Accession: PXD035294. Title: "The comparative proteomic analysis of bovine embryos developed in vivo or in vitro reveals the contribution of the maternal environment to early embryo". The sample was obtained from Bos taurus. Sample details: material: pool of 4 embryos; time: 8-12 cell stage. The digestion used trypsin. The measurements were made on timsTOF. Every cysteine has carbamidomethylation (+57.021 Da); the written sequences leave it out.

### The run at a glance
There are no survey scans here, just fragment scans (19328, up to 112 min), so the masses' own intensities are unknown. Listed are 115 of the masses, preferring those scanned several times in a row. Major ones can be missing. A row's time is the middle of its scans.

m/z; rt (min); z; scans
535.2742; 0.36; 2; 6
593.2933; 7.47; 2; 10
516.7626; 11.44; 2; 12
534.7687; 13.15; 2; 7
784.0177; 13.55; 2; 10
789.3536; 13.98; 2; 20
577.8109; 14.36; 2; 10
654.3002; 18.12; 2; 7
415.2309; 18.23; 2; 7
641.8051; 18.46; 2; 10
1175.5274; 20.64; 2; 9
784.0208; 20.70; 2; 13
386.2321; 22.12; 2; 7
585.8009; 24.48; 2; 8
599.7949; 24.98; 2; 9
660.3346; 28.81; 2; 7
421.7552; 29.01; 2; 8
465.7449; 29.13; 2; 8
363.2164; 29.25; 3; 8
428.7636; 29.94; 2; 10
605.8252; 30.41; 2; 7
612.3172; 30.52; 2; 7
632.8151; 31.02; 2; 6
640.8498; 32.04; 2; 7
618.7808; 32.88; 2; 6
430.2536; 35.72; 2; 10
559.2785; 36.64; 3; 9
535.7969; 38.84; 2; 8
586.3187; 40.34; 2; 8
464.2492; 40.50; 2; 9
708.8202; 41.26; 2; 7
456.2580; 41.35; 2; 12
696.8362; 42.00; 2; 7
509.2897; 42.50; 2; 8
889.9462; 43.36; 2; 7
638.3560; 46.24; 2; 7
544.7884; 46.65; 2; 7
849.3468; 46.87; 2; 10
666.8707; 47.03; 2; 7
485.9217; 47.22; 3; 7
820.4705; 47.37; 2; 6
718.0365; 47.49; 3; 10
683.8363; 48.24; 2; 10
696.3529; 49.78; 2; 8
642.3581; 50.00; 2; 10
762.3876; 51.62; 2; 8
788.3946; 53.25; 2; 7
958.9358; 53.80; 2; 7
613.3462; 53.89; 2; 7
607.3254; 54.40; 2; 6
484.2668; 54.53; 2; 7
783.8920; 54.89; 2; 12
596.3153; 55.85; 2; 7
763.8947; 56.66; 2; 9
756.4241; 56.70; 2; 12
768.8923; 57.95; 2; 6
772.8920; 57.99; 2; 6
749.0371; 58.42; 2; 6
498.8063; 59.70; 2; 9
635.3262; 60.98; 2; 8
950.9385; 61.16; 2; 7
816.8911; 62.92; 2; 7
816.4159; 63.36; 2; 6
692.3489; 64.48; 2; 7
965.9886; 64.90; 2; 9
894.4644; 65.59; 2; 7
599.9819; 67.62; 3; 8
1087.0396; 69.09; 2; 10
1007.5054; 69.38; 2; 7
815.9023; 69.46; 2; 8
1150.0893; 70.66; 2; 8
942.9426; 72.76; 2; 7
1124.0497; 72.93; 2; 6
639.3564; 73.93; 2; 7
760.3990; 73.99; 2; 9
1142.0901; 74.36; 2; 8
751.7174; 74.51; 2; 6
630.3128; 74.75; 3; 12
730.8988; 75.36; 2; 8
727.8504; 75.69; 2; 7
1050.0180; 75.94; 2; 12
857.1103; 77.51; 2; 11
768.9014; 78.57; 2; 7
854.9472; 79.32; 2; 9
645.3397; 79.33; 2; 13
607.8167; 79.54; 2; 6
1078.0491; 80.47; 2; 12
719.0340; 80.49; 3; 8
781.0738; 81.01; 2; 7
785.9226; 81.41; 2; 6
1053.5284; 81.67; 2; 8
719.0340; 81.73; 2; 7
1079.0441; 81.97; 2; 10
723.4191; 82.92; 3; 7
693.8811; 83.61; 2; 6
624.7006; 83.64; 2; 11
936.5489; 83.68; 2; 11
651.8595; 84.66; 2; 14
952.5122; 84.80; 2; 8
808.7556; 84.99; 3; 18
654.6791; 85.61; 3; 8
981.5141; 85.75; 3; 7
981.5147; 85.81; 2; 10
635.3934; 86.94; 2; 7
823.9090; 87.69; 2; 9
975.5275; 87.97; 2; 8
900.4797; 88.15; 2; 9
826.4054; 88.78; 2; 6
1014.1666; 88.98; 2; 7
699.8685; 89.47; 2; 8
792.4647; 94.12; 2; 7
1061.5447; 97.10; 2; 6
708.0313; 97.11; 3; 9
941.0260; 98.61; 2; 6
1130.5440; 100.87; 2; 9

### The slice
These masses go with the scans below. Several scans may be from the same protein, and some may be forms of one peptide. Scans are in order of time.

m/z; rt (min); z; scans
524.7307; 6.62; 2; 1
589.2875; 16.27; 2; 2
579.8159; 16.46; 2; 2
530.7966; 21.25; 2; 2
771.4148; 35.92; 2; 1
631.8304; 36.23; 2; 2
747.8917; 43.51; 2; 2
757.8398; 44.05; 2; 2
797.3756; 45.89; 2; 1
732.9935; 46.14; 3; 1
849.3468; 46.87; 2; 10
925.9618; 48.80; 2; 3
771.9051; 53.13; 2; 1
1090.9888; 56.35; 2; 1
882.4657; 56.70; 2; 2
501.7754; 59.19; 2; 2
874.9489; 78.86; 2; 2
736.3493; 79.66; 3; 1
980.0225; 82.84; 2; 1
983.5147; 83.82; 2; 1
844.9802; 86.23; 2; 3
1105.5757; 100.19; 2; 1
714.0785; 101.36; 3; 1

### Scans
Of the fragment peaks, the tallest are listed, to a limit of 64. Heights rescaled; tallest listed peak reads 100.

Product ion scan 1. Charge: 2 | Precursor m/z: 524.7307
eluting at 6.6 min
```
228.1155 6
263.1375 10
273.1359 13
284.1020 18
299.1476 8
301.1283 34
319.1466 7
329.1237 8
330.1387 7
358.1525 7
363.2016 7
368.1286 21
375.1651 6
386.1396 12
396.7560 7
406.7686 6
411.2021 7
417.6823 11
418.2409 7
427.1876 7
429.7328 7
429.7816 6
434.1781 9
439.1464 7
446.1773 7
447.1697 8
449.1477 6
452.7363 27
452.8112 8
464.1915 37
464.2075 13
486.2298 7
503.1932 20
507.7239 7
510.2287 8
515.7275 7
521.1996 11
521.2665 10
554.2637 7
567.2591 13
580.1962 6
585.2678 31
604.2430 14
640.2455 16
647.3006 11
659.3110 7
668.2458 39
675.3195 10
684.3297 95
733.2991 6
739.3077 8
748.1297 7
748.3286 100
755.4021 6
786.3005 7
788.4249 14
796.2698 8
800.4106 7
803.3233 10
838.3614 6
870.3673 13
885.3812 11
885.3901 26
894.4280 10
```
Rank 1: YHYGM[+15.9949]YAK [99%]
Protein: Complement component 8, alpha polypeptide (C8A, Q2KIH5)
Annotation: 273.1359 [a2] | 301.1283 [b2] | 358.1525 [internal HYG] | 363.2016 [y3-H2O] | 368.1286 [internal YGM[+15.9949]] | 446.1773 [b3-H2O] | 464.1915 [b3] | 515.7275 [p-H2O++] | 521.2665 [y5-CH4SO] | 585.2678 [y5] | 668.2458 [b5] | 684.3297 [y6-CH4SO] | 748.3286 [y6] | 885.3901 [y7]

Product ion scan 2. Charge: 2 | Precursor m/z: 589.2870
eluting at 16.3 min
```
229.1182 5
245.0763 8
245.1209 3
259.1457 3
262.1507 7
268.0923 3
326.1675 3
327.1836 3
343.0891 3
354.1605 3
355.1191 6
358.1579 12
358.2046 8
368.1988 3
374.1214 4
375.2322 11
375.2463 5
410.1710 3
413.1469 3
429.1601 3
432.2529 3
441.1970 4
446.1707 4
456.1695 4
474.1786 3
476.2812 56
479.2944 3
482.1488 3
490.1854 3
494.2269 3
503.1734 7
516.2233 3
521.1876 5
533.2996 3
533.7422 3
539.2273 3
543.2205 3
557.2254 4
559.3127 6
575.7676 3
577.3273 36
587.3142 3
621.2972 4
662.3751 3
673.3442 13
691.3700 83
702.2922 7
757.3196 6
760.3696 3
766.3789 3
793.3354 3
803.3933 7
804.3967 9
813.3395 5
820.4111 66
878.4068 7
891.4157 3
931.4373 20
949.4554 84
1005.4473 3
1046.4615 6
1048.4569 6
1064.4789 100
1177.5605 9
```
Rank 1: IDEENTTISR [99%]
Protein: UDP-glucose ceramide glucosyltransferase-like 1 (UGGT2, A0AAA9RVW3)
Annotation: 229.1182 [b2] | 245.0763 [internal DE] | 245.1209 [y2-NH3] | 262.1507 [y2] | 358.1579 [b3] | 358.2046 [y3-NH3] | 375.2322 [y3] | 474.1786 [internal EENT] | 476.2812 [y4] | 559.3127 [y5-H2O] | 577.3273 [y5] | 691.3700 [y6] | 702.2922 [b6] | 803.3933 [y7-NH3] | 820.4111 [y7] | 931.4373 [y8-H2O] | 949.4554 [y8] | 1046.4615 [y9-H2O] | 1064.4789 [y9] | 1177.5605 [p]

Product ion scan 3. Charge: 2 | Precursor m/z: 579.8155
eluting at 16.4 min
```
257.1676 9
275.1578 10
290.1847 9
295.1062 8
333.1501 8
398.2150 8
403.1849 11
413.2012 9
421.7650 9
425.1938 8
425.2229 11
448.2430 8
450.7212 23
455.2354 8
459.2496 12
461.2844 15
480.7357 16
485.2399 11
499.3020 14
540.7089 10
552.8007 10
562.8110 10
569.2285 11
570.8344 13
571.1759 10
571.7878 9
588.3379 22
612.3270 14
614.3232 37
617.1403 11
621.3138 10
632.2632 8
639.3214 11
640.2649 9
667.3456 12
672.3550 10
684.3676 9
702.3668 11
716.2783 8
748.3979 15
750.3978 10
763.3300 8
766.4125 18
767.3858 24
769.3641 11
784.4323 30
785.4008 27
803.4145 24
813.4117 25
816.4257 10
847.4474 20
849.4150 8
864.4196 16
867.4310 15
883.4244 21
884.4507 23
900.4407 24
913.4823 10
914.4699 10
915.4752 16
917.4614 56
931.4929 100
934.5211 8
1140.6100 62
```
Rank 1: QVFGIHTTQK [90%]
Protein: Kinesin-like protein (KIF23, A5D7N6)
Annotation: 459.2496 [y4-H2O] | 614.3232 [y5] | 766.4125 [y7-H2O] | 784.4323 [y7] | 867.4310 [b8-NH3] | 884.4507 [b8] | 913.4823 [y8-H2O] | 914.4699 [y8-NH3] | 931.4929 [y8]

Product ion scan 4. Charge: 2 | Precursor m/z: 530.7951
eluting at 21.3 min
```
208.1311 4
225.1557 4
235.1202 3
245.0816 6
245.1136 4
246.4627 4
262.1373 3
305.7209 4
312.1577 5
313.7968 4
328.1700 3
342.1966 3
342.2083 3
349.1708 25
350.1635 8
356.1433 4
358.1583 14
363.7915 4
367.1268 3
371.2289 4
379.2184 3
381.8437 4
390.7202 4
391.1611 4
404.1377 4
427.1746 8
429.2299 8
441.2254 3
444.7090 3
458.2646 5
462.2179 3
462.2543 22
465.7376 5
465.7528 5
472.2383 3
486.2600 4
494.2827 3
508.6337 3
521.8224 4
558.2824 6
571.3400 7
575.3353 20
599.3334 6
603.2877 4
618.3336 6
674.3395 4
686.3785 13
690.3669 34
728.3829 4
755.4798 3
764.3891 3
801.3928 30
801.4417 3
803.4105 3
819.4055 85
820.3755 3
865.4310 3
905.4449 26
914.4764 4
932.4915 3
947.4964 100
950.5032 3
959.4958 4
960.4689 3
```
Rank 1: IKEDILSDK [99%]
Protein: UDP-glucose ceramide glucosyltransferase-like 1 (UGGT2, A0AAA9RVW3)
Annotation: 225.1557 [b2-NH3] | 235.1202 [b4-NH3++] | 245.1136 [y2-NH3] | 262.1373 [y2] | 349.1708 [y3] | 358.1583 [internal EDI] | 371.2289 [b3] | 429.2299 [internal DILS] | 462.2543 [y4] | 465.7376 [y8-NH3++] | 486.2600 [b4] | 571.3400 [a5] | 575.3353 [y5] | 599.3334 [b5] | 690.3669 [y6] | 801.3928 [y7-H2O] | 819.4055 [y7] | 914.4764 [b8] | 947.4964 [y8]

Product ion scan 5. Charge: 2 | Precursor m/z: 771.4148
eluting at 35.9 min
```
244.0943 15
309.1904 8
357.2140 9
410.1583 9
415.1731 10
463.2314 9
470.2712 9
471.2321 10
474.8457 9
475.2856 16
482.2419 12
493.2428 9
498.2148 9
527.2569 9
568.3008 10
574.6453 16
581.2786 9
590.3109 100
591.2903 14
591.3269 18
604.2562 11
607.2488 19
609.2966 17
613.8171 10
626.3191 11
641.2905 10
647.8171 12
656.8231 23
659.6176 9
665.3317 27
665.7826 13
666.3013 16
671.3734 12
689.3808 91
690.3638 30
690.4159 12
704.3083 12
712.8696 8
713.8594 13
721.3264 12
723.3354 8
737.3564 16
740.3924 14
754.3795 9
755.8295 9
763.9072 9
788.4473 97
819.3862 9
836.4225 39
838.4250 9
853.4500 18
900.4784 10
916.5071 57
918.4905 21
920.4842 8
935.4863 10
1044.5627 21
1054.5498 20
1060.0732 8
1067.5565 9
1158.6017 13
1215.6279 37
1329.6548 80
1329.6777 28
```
Rank 1: VLNGNQQVVDTNLK [99%]
Protein: Nuclear FMR1 interacting protein 2 (NUFIP2, A0AAA9TDA2)
Annotation: 309.1904 [b3-H2O] | 357.2140 [y3-NH3] | 475.2856 [y4] | 590.3109 [y5] | 609.2966 [b6-NH3] | 626.3191 [b6] | 656.8231 [y12-NH3++] | 665.3317 [y12++] | 671.3734 [y6-H2O] | 689.3808 [y6] | 712.8696 [y13-H2O++] | 737.3564 [b7-NH3] | 754.3795 [b7] | 788.4473 [y7] | 836.4225 [b8-NH3] | 853.4500 [b8] | 916.5071 [y8] | 935.4863 [b9-NH3] | 1044.5627 [y9] | 1158.6017 [y10] | 1215.6279 [y11] | 1329.6777 [y12]

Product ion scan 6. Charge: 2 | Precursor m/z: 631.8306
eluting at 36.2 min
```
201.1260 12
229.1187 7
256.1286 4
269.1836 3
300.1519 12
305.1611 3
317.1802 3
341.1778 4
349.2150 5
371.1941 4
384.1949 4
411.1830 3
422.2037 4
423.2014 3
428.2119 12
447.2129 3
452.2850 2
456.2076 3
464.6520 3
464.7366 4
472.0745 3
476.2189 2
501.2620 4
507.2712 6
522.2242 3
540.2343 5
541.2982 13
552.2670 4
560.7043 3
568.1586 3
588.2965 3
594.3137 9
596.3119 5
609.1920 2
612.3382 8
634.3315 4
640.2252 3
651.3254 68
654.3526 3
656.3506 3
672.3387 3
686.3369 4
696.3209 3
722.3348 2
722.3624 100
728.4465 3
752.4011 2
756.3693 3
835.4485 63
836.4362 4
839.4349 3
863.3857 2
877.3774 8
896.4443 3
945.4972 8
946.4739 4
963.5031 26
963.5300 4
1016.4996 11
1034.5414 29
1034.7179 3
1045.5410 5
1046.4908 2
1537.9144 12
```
Rank 1: DIAQLAGSASTTK [99%]
Protein: DNA ligase (LIG1, A0A3S5ZPU0)
Annotation: 201.1260 [a2] | 229.1187 [b2] | 300.1519 [b3] | 349.2150 [y3] | 411.1830 [b4-NH3] | 428.2119 [b4] | 507.2712 [y5] | 541.2982 [b5] | 594.3137 [y6] | 612.3382 [b6] | 651.3254 [y7] | 722.3624 [y8] | 835.4485 [y9] | 896.4443 [b10-H2O] | 945.4972 [y10-H2O] | 946.4739 [y10-NH3] | 963.5031 [y10] | 1034.5414 [y11]

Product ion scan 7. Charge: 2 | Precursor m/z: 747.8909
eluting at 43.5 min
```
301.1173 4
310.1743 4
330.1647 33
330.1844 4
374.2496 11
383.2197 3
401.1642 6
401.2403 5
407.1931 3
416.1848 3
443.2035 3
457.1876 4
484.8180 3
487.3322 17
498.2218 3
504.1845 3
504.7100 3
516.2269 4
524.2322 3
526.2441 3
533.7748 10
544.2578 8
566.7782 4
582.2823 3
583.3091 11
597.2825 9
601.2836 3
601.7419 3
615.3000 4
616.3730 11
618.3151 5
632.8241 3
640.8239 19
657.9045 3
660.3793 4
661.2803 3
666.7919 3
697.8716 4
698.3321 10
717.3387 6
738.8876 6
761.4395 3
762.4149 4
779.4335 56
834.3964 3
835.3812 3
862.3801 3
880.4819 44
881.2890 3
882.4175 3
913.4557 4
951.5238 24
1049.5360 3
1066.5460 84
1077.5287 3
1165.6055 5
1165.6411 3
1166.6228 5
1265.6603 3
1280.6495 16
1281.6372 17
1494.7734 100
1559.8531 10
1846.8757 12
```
Rank 1: TLDVDATYEIAKR [99%]
Protein: DNA ligase (LIG1, A0A3S5ZPU0)
Annotation: 330.1647 [b3] | 374.2496 [y3] | 401.1642 [internal DVDA] | 487.3322 [y4] | 526.2441 [b5-H2O] | 533.7748 [y9++] | 544.2578 [b5] | 583.3091 [y10++] | 597.2825 [b6-H2O] | 615.3000 [b6] | 616.3730 [y5] | 640.8239 [y11++] | 698.3321 [b7-H2O] | 738.8876 [p-H2O++] | 762.4149 [y6-NH3] | 779.4335 [y6] | 880.4819 [y7] | 951.5238 [y8] | 1049.5360 [y9-NH3] | 1066.5460 [y9] | 1165.6055 [y10] | 1280.6495 [y11] | 1494.7734 [p]

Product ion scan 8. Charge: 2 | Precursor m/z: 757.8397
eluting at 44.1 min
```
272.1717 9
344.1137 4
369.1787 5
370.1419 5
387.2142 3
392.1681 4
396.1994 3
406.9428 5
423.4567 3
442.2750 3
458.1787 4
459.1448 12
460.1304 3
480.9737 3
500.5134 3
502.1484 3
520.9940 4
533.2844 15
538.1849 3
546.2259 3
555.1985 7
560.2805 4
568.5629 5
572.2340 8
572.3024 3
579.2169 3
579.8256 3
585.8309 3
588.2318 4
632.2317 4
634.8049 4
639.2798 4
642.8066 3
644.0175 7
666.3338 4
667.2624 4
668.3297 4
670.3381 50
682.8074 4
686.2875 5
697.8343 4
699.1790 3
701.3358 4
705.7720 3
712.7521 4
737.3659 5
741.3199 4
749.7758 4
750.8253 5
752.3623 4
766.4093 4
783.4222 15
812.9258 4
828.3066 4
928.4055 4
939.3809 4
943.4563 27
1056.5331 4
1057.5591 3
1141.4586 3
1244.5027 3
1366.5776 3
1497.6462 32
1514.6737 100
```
Rank 1: DDNNLCLHFNPR [99%]
Protein: Galectin-1 (LGALS1, P11116)
Annotation: 272.1717 [y2] | 459.1448 [b4] | 533.2844 [y4] | 555.1985 [b5-NH3] | 572.2340 [b5] | 642.8066 [y10++] | 670.3381 [y5] | 766.4093 [y6-NH3] | 783.4222 [y6] | 828.3066 [b7-NH3] | 943.4563 [y7] | 1056.5331 [y8] | 1514.6737 [p]

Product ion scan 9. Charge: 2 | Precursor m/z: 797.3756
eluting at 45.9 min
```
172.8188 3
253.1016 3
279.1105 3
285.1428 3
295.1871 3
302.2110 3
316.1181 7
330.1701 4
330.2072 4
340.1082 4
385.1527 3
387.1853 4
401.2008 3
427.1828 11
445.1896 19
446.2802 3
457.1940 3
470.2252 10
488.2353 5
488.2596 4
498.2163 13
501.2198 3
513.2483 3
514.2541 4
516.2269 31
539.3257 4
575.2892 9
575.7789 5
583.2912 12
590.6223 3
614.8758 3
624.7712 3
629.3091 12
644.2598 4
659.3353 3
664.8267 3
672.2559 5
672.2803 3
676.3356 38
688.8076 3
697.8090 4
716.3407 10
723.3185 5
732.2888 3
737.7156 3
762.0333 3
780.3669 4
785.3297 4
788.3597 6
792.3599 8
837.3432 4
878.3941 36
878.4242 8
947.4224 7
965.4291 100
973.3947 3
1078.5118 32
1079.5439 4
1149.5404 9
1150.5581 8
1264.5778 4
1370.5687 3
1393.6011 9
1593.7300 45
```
Rank 1: SLEDALSSDTSGHFK [99%]
Protein: Annexin A6 (ANXA6, P79134)
Annotation: 387.1853 [y7-H2O++] | 427.1828 [b4-H2O] | 445.1896 [b4] | 488.2353 [a5] | 488.2596 [y4] | 498.2163 [b5-H2O] | 516.2269 [b5] | 575.2892 [y5] | 629.3091 [b6] | 676.3356 [y6] | 716.3407 [b7] | 788.3597 [p-H2O++] | 878.3941 [y8] | 947.4224 [y9-H2O] | 965.4291 [y9] | 1078.5118 [y10] | 1149.5404 [y11] | 1264.5778 [y12] | 1393.6011 [y13] | 1593.7300 [p]

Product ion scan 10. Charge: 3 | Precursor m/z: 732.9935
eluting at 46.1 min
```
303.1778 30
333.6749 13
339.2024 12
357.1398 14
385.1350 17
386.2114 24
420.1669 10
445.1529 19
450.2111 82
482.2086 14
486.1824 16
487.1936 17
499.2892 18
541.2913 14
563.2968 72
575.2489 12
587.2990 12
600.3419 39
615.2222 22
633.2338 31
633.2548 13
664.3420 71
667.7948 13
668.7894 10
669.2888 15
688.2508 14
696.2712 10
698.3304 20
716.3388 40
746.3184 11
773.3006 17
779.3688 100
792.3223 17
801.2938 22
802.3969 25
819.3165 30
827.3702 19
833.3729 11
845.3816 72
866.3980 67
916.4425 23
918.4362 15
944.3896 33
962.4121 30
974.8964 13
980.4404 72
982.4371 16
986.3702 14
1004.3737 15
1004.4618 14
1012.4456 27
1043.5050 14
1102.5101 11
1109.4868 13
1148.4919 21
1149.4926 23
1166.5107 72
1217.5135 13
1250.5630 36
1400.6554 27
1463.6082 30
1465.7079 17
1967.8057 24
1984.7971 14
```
Rank 1: LVTSGEEEWGENSDTIM[+15.9949]QR [99%]
Protein: DNA ligase (LIG1, A0A3S5ZPU0)
Annotation: 303.1778 [y2] | 386.2114 [y3-CH4SO] | 445.1529 [internal GEEE] | 450.2111 [y3] | 482.2086 [y8-NH3++] | 487.1936 [internal WGEN] | 563.2968 [y4] | 575.2489 [y10-NH3++] | 587.2990 [b6] | 600.3419 [y5-CH4SO] | 664.3420 [y5] | 667.7948 [y11-H2O++] | 698.3304 [b7-H2O] | 716.3388 [b7] | 779.3688 [y6] | 802.3969 [y7-CH4SO] | 827.3702 [b8-H2O] | 845.3816 [b8] | 866.3980 [y7] | 916.4425 [y8-CH4SO] | 962.4121 [y8-H2O] | 980.4404 [y8] | 1102.5101 [y10-CH4SO] | 1109.4868 [y9] | 1148.4919 [y10-H2O] | 1149.4926 [y10-NH3] | 1166.5107 [y10] | 1217.5135 [b11] | 1463.6082 [y12-H2O] | 1967.8057 [y17-NH3] | 1984.7971 [y17]

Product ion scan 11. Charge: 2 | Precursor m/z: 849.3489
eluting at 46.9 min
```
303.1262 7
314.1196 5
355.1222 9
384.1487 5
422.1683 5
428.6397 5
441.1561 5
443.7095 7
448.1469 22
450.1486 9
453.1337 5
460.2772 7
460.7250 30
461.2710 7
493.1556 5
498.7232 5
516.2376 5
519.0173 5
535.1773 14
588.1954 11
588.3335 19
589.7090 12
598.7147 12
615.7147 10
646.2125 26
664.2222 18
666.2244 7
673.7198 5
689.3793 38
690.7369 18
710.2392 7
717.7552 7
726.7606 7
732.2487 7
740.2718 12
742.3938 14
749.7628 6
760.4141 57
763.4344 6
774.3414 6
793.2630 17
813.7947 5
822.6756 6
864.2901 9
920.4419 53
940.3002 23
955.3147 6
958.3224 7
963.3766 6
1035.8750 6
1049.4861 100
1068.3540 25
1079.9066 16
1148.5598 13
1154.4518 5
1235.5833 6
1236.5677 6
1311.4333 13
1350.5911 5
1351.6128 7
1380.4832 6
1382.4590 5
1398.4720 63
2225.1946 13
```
Rank 1: not identified

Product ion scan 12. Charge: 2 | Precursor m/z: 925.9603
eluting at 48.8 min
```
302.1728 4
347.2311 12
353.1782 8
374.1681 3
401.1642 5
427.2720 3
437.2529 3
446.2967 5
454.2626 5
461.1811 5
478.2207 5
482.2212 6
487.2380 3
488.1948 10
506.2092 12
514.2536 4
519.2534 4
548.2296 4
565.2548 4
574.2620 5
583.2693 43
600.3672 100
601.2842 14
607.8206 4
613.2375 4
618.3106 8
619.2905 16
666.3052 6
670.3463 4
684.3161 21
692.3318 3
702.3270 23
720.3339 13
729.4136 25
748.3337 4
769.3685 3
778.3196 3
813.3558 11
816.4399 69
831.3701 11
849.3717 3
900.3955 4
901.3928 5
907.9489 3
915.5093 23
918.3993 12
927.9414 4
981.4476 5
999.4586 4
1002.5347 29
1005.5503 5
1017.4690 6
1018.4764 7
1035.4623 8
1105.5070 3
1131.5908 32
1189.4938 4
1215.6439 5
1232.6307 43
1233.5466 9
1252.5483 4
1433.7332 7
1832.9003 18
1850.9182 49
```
Rank 1: TSTESLTESVSEPGVTVK [99%]
Protein: DNA ligase (LIG1, A0A3S5ZPU0)
Annotation: 347.2311 [y3] | 401.1642 [b4-H2O] | 446.2967 [y4] | 454.2626 [internal PGVTV] | 488.1948 [b5-H2O] | 506.2092 [b5] | 600.3672 [y6] | 601.2842 [b6-H2O] | 607.8206 [y12-H2O++] | 619.2905 [b6] | 702.3270 [b7-H2O] | 720.3339 [b7] | 729.4136 [y7] | 816.4399 [y8] | 831.3701 [b8-H2O] | 849.3717 [b8] | 915.5093 [y9] | 918.3993 [b9-H2O] | 1002.5347 [y10] | 1017.4690 [b10-H2O] | 1018.4764 [b10-H2O isotope] | 1131.5908 [y11] | 1232.6307 [y12] | 1233.5466 [b12-H2O] | 1850.9182 [p]

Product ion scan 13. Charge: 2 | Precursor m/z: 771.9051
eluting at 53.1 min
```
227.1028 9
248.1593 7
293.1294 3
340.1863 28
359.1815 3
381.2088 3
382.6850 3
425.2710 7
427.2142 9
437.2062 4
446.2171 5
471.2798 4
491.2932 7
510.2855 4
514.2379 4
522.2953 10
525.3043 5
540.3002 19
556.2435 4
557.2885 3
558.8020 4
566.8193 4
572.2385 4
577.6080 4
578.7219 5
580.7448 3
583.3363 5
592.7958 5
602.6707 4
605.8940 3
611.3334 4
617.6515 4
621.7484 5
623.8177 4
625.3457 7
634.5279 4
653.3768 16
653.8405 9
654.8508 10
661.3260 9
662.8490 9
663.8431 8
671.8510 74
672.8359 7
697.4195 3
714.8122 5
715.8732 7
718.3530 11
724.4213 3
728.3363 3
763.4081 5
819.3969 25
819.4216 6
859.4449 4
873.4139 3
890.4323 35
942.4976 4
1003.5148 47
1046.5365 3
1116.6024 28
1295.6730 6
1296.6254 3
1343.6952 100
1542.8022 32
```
Rank 1: LSPELLATGHFETK [99%]
Protein: Hexokinase-2 (HK2, A0A3Q1LZ02)
Annotation: 227.1028 [internal PE] | 248.1593 [y2] | 340.1863 [internal PEL] | 427.2142 [b4] | 437.2062 [y8-NH3++] | 522.2953 [b5-H2O] | 540.3002 [b5] | 558.8020 [y10++] | 653.3768 [b6] | 661.3260 [y5] | 662.8490 [y12-H2O++] | 671.8510 [y12++] | 718.3530 [y6] | 724.4213 [b7] | 819.3969 [y7] | 873.4139 [y8-NH3] | 890.4323 [y8] | 1003.5148 [y9] | 1116.6024 [y10] | 1295.6730 [b12] | 1542.8022 [p]

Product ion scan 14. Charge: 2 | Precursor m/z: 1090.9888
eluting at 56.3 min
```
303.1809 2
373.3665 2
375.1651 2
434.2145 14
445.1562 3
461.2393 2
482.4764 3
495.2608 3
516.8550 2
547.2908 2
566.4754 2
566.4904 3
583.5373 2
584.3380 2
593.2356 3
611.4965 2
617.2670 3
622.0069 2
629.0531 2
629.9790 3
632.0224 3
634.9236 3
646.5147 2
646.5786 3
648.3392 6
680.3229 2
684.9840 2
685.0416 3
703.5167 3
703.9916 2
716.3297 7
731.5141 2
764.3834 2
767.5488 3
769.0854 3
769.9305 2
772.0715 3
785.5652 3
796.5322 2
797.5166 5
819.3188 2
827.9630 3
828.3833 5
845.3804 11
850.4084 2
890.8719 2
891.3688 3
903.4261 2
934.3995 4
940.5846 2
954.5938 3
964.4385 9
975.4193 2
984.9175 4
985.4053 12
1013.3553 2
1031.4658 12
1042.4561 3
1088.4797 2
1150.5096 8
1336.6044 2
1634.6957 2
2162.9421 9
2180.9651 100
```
Relative to scan 10, this peptide measures about 16.00 Da lighter. Shared peaks include scan 10's b8 and y2. Moved by the same mass: that scan's y3 to 434.2145, y5 to 648.3392, y7 to 850.4084, y8 to 964.4385, y10 to 1150.5096.
Rank 1: LVTSGEEEWGENSDTIMQR [99%]
Protein: DNA ligase (LIG1, A0A3S5ZPU0)
Annotation: 303.1809 [y2] | 434.2145 [y3] | 445.1562 [internal GEEE] | 648.3392 [y5] | 845.3804 [b8] | 850.4084 [y7] | 890.8719 [y15++] | 891.3688 [y15++ isotope] | 934.3995 [y16++] | 964.4385 [y8] | 984.9175 [y17++] | 1031.4658 [b9] | 1088.4797 [b10] | 1150.5096 [y10] | 1336.6044 [y11] | 1634.6957 [b15] | 2180.9651 [p]

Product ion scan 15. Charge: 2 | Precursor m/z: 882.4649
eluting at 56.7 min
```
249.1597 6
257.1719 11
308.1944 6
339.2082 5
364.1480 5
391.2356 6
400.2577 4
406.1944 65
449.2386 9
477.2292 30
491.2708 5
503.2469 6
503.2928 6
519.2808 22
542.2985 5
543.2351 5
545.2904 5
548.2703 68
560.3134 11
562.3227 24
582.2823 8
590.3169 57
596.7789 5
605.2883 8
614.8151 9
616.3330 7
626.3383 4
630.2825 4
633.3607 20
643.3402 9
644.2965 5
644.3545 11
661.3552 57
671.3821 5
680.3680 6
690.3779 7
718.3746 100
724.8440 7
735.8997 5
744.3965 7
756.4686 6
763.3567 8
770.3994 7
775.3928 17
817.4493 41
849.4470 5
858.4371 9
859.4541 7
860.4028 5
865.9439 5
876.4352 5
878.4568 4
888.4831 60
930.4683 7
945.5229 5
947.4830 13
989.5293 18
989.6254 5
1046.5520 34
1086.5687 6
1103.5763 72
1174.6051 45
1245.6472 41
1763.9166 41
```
Rank 1: IYELAAGGTAVGTGLNTR [99%]
Protein: Fumarate hydratase, mitochondrial (FH, Q148D3)
Annotation: 249.1597 [a2] | 406.1944 [b3] | 477.2292 [internal YELA] | 503.2928 [y4] | 519.2808 [b4] | 542.2985 [y5-H2O] | 560.3134 [y5] | 562.3227 [a5] | 590.3169 [b5] | 614.8151 [y14-NH3++] | 633.3607 [a6] | 643.3402 [b6-H2O] | 661.3552 [b6] | 690.3779 [a7] | 718.3746 [b7] | 744.3965 [y16++] | 775.3928 [b8] | 817.4493 [y8] | 858.4371 [b9-H2O] | 876.4352 [b9] | 888.4831 [y9] | 947.4830 [b10] | 989.5293 [y10] | 1046.5520 [b11] | 1086.5687 [y12-NH3] | 1103.5763 [b12] | 1174.6051 [y13] | 1245.6472 [y14] | 1763.9166 [p]

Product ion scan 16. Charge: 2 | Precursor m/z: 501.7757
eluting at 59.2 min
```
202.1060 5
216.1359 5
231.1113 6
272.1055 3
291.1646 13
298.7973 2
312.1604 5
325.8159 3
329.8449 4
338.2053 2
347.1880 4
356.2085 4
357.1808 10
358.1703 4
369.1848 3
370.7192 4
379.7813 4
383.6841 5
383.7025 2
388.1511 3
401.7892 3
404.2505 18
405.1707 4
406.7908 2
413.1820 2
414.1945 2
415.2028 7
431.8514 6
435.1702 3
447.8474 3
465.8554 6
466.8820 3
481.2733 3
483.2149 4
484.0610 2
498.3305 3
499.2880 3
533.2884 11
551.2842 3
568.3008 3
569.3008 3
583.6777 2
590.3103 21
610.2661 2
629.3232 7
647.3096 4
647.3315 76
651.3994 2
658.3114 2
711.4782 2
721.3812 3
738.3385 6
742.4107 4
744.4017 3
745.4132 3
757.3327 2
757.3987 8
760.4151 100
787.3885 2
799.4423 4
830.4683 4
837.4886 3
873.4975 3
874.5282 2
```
Rank 1: EILGGELGSK [99%]
Protein: Fumarate hydratase, mitochondrial (FH, Q148D3)
Annotation: 216.1359 [y2-H2O] | 291.1646 [y3] | 338.2053 [b3-H2O] | 404.2505 [y4] | 533.2884 [y5] | 590.3103 [y6] | 629.3232 [y7-H2O] | 647.3315 [y7] | 742.4107 [y8-H2O] | 760.4151 [y8] | 873.4975 [y9]

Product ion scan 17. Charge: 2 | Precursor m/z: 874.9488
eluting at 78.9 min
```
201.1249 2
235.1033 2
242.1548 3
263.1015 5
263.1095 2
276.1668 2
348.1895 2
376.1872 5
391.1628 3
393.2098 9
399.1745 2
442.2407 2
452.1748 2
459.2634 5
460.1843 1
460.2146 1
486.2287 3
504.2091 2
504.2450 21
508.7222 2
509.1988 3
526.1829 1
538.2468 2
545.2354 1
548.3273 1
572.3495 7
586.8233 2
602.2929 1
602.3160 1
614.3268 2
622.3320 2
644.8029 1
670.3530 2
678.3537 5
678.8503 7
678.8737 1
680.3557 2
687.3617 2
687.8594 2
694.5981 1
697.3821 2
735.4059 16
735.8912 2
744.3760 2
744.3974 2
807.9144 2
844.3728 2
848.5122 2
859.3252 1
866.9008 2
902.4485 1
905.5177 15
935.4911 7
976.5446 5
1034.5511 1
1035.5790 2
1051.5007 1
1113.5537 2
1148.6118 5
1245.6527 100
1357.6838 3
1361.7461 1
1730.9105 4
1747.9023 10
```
Rank 1: FDIQPGDAGLYINGLR [99%]
Protein: UDP-glucose ceramide glucosyltransferase-like 1 (UGGT2, A0AAA9RVW3)
Annotation: 235.1033 [a2] | 263.1015 [b2] | 348.1895 [a3] | 376.1872 [b3] | 442.2407 [y4-NH3] | 459.2634 [y4] | 486.2287 [b4-H2O] | 504.2450 [b4] | 572.3495 [y5] | 614.3268 [y12-H2O++] | 678.3537 [y13-H2O++] | 678.8503 [y13-NH3++] | 687.3617 [y13++] | 687.8594 [y13++ isotope] | 735.4059 [y6] | 844.3728 [b8] | 848.5122 [y7] | 905.5177 [y8] | 976.5446 [y9] | 1148.6118 [y11] | 1245.6527 [y12]

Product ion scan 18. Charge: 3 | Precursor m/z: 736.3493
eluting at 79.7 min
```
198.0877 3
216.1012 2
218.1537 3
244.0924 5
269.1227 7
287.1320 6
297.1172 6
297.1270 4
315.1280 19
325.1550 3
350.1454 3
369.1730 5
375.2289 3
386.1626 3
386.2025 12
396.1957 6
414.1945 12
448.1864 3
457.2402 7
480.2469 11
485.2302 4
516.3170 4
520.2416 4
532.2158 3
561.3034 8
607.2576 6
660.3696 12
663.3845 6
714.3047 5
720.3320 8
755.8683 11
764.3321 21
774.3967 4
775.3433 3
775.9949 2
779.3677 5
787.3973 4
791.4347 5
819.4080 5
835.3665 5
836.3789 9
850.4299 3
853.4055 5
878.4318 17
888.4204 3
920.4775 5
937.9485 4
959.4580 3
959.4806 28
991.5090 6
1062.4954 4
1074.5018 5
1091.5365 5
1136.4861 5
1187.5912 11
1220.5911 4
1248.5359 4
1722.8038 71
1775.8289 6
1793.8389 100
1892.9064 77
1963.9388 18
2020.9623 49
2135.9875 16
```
Rank 1: ADGAVAPDHWLDPSDVWEVK [99%]
Protein: DNA ligase (LIG1, A0A3S5ZPU0)
Annotation: 216.1012 [a3] | 244.0924 [b3] | 287.1320 [a4] | 297.1172 [b4-H2O] | 315.1280 [b4] | 350.1454 [internal PDH] | 375.2289 [y3] | 386.2025 [a5] | 414.1945 [b5] | 457.2402 [a6] | 480.2469 [y8++] | 485.2302 [b6] | 561.3034 [y4] | 660.3696 [y5] | 714.3047 [internal PSDVWE] | 755.8683 [y12++] | 764.3321 [internal PDHWLD] | 853.4055 [y14-NH3++] | 888.4204 [y15-H2O++] | 937.9485 [y16-H2O++] | 959.4806 [y8] | 1074.5018 [y9] | 1187.5912 [y10] | 1722.8038 [y14] | 1775.8289 [y15-H2O] | 1793.8389 [y15] | 1892.9064 [y16] | 1963.9388 [y17] | 2020.9623 [y18] | 2135.9875 [y19]

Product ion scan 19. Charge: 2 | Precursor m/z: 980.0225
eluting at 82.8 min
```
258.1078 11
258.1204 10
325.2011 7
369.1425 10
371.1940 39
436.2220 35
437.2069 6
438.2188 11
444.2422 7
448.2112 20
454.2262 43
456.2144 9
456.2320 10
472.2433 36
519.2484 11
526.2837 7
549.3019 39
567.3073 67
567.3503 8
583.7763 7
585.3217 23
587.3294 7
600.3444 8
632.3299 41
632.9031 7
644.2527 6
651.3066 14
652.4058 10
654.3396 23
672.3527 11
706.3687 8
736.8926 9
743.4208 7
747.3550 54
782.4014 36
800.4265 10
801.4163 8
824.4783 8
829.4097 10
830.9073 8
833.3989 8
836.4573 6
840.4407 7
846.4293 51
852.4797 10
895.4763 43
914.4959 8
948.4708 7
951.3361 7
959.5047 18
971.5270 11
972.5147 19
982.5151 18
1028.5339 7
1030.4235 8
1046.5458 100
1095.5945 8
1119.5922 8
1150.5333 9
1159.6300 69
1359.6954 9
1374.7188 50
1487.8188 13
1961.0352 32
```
Rank 1: EQITISQLSLVDLAGSER [99%]
Protein: Kinesin-like protein (KIF23, A5D7N6)
Annotation: 258.1078 [b2] | 371.1940 [b3] | 444.2422 [a4] | 448.2112 [y4] | 454.2262 [b4-H2O] | 472.2433 [b4] | 519.2484 [y5] | 567.3073 [b5-H2O] | 585.3217 [b5] | 632.3299 [y6] | 654.3396 [b6-H2O] | 672.3527 [b6] | 747.3550 [y7] | 782.4014 [b7-H2O] | 800.4265 [b7] | 829.4097 [y8-NH3] | 846.4293 [y8] | 895.4763 [b8-H2O] | 959.5047 [y9] | 971.5270 [p-NH3++] | 982.5151 [b9-H2O] | 1028.5339 [y10-H2O] | 1046.5458 [y10] | 1095.5945 [b10-H2O] | 1159.6300 [y11] | 1374.7188 [y13] | 1487.8188 [y14]

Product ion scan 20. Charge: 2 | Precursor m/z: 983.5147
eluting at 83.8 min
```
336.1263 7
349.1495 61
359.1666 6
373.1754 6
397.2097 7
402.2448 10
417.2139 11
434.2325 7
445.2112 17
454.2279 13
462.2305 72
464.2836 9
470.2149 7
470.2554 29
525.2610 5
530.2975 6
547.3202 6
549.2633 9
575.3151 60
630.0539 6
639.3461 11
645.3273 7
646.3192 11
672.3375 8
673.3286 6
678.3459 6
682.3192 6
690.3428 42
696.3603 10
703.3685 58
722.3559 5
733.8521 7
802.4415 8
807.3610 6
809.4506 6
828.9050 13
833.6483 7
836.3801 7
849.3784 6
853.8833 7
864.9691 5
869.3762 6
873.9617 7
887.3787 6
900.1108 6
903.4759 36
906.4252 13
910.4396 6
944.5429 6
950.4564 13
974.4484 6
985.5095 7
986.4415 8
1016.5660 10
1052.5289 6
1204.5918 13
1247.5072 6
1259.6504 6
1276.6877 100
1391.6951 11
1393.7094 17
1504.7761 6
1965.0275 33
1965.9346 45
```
Rank 1: GYQLLDPYLTVSVDQVR [99%]
Protein: Protein kinase C eta type (PRKCH, F1MY82)
Annotation: 349.1495 [b3] | 402.2448 [y3] | 445.2112 [b4-NH3] | 462.2305 [b4] | 470.2554 [internal QLLD] | 547.3202 [a5] | 575.3151 [b5] | 672.3375 [b6-H2O] | 673.3286 [b6-NH3] | 690.3428 [b6] | 696.3603 [y12++] | 703.3685 [y6] | 802.4415 [y7] | 809.4506 [y14++] | 864.9691 [y15-NH3++] | 903.4759 [y8] | 950.4564 [b8] | 1016.5660 [y9] | 1259.6504 [y11-NH3] | 1276.6877 [y11] | 1391.6951 [y12] | 1504.7761 [y13]

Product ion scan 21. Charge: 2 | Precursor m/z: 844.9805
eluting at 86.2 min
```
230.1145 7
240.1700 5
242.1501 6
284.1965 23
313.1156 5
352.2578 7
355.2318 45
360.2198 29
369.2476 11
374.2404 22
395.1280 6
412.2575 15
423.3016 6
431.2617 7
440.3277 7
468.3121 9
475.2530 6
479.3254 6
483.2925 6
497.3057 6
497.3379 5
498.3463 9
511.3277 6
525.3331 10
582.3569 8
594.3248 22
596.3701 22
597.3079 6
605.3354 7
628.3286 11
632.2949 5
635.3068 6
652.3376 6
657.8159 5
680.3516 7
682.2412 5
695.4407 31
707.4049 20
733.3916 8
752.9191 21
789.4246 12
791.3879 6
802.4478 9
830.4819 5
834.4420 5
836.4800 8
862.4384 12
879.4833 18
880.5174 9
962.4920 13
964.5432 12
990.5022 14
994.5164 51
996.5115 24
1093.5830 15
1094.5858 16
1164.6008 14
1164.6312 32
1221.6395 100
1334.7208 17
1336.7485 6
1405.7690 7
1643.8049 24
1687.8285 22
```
Rank 1: ALVALGAVDTALYAVGGK [99%]
Protein: Complement C4 (C4, P01030)
Annotation: 242.1501 [internal ALG] | 284.1965 [b3] | 355.2318 [b4] | 360.2198 [y4] | 431.2617 [y5] | 468.3121 [b5] | 497.3379 [a6] | 525.3331 [b6] | 594.3248 [y6] | 596.3701 [b7] | 695.4407 [b8] | 707.4049 [y7] | 752.9191 [y16++] | 836.4800 [p-NH3++] | 879.4833 [y9] | 964.5432 [b11-H2O] | 994.5164 [y10] | 1093.5830 [y11] | 1094.5858 [y11 isotope] | 1164.6312 [y12] | 1221.6395 [y13] | 1334.7208 [y14] | 1405.7690 [y15]

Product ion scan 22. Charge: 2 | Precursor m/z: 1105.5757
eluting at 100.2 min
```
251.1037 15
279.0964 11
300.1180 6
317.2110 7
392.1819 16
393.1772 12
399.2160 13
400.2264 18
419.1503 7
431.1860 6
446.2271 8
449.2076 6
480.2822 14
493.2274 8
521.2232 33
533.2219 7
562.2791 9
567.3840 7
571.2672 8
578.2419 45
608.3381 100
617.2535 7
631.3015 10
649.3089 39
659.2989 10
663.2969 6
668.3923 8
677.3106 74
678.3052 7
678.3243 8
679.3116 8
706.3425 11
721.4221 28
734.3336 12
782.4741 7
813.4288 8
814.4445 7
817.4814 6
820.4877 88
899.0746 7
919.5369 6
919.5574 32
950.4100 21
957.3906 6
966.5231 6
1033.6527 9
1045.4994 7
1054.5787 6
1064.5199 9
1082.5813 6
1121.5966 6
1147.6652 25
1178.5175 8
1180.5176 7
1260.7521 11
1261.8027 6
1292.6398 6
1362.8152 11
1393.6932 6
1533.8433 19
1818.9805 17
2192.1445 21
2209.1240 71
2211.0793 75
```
Rank 1: DYLEGVGDTLDLVVIGAYLGK [99%]
Protein: DNA ligase (LIG1, A0A3S5ZPU0)
Annotation: 251.1037 [a2] | 279.0964 [b2] | 392.1819 [b3] | 480.2822 [y4] | 493.2274 [a4] | 521.2232 [b4] | 578.2419 [b5] | 608.3381 [y6] | 659.2989 [b6-H2O] | 677.3106 [b6] | 706.3425 [a7] | 721.4221 [y7] | 734.3336 [b7] | 820.4877 [y8] | 919.5574 [y9] | 950.4100 [b9] | 1147.6652 [y11] | 1178.5175 [b11] | 1260.7521 [y12] | 1533.8433 [y15] | 1818.9805 [y18]

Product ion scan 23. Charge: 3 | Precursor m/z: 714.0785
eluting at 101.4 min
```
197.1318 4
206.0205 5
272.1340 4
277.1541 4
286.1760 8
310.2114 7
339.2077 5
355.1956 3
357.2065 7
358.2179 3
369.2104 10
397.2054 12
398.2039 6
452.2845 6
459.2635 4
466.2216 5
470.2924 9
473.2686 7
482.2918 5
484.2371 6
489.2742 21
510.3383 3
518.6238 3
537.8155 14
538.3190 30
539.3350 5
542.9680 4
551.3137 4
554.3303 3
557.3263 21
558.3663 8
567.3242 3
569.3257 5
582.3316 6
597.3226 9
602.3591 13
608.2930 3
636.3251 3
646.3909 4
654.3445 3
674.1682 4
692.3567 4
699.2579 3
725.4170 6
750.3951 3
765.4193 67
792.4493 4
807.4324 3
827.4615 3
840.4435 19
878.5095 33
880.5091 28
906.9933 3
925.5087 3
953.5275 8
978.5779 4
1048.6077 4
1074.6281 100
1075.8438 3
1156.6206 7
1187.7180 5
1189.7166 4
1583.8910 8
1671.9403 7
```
Rank 1: SVVALSPADLLPVLYLSLNR [99%]
Protein: DNA ligase (LIG1, A0A3S5ZPU0)
Annotation: 272.1340 [y2-NH3] | 277.1541 [internal LY] | 286.1760 [b3] | 310.2114 [internal LPV] | 339.2077 [b4-H2O] | 357.2065 [b4] | 369.2104 [internal ALSP] | 397.2054 [internal PADL] | 452.2845 [b5-H2O] | 470.2924 [b5] | 489.2742 [y4] | 537.8155 [y9++] | 557.3263 [b6] | 602.3591 [y5] | 725.4170 [b8] | 765.4193 [y6] | 792.4493 [y14++] | 827.4615 [y15-NH3++] | 840.4435 [b9] | 878.5095 [y7] | 953.5275 [b10] | 1048.6077 [b11-H2O] | 1074.6281 [y9] | 1187.7180 [y10] | 1583.8910 [y14]

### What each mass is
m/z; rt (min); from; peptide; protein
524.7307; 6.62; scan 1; YHYGM[+15.9949]YAK; C8A
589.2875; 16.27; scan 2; IDEENTTISR; UGGT2
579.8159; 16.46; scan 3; QVFGIHTTQK; KIF23
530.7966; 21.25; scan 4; IKEDILSDK; UGGT2
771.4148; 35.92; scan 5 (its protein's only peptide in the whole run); VLNGNQQVVDTNLK; NUFIP2 (rests on one peptide)
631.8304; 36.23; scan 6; DIAQLAGSASTTK; LIG1
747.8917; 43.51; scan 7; TLDVDATYEIAKR; LIG1
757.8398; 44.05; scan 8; DDNNLCLHFNPR; LGALS1
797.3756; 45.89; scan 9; SLEDALSSDTSGHFK; ANXA6
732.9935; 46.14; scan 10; LVTSGEEEWGENSDTIM[+15.9949]QR; LIG1
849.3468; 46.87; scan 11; unassigned; -
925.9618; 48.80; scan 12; TSTESLTESVSEPGVTVK; LIG1
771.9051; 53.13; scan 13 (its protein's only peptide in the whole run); LSPELLATGHFETK; HK2 (rests on one peptide)
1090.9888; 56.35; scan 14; LVTSGEEEWGENSDTIMQR; LIG1
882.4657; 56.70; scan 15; IYELAAGGTAVGTGLNTR; Fumarate hydratase, mitochondrial (Q148D3)
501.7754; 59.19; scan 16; EILGGELGSK; Fumarate hydratase, mitochondrial (Q148D3)
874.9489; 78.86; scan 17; FDIQPGDAGLYINGLR; UGGT2
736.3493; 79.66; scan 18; ADGAVAPDHWLDPSDVWEVK; LIG1
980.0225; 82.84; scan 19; EQITISQLSLVDLAGSER; KIF23
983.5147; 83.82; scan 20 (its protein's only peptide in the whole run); GYQLLDPYLTVSVDQVR; PRKCH (rests on one peptide)
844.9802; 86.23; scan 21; ALVALGAVDTALYAVGGK; C4
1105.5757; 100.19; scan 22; DYLEGVGDTLDLVVIGAYLGK; LIG1
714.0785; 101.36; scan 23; SVVALSPADLLPVLYLSLNR; LIG1

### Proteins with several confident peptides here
- Scans 2, 4 and 17: 3 peptides of UDP-glucose ceramide glucosyltransferase-like 1 (UGGT2, A0AAA9RVW3). These scans cover residues 368-383, 780-789 and 1188-1196 of its 1517 residues.
- Scans 3 and 19: 2 peptides of Kinesin-like protein (KIF23, A5D7N6). These scans cover residues 77-86 and 326-343 of its 952 residues.
- Scans 6, 7, 10, 12, 14, 18, 22 and 23: 7 peptides of DNA ligase (LIG1, A0A3S5ZPU0). These scans cover residues 137-155, 342-359, 467-486, 559-571, 875-887, 897-917 and 975-994 of its 1068 residues.
- Scans 15 and 16: 2 peptides of Fumarate hydratase, mitochondrial (FH, Q148D3). These scans cover residues 163-172 and 269-286 of its 510 residues.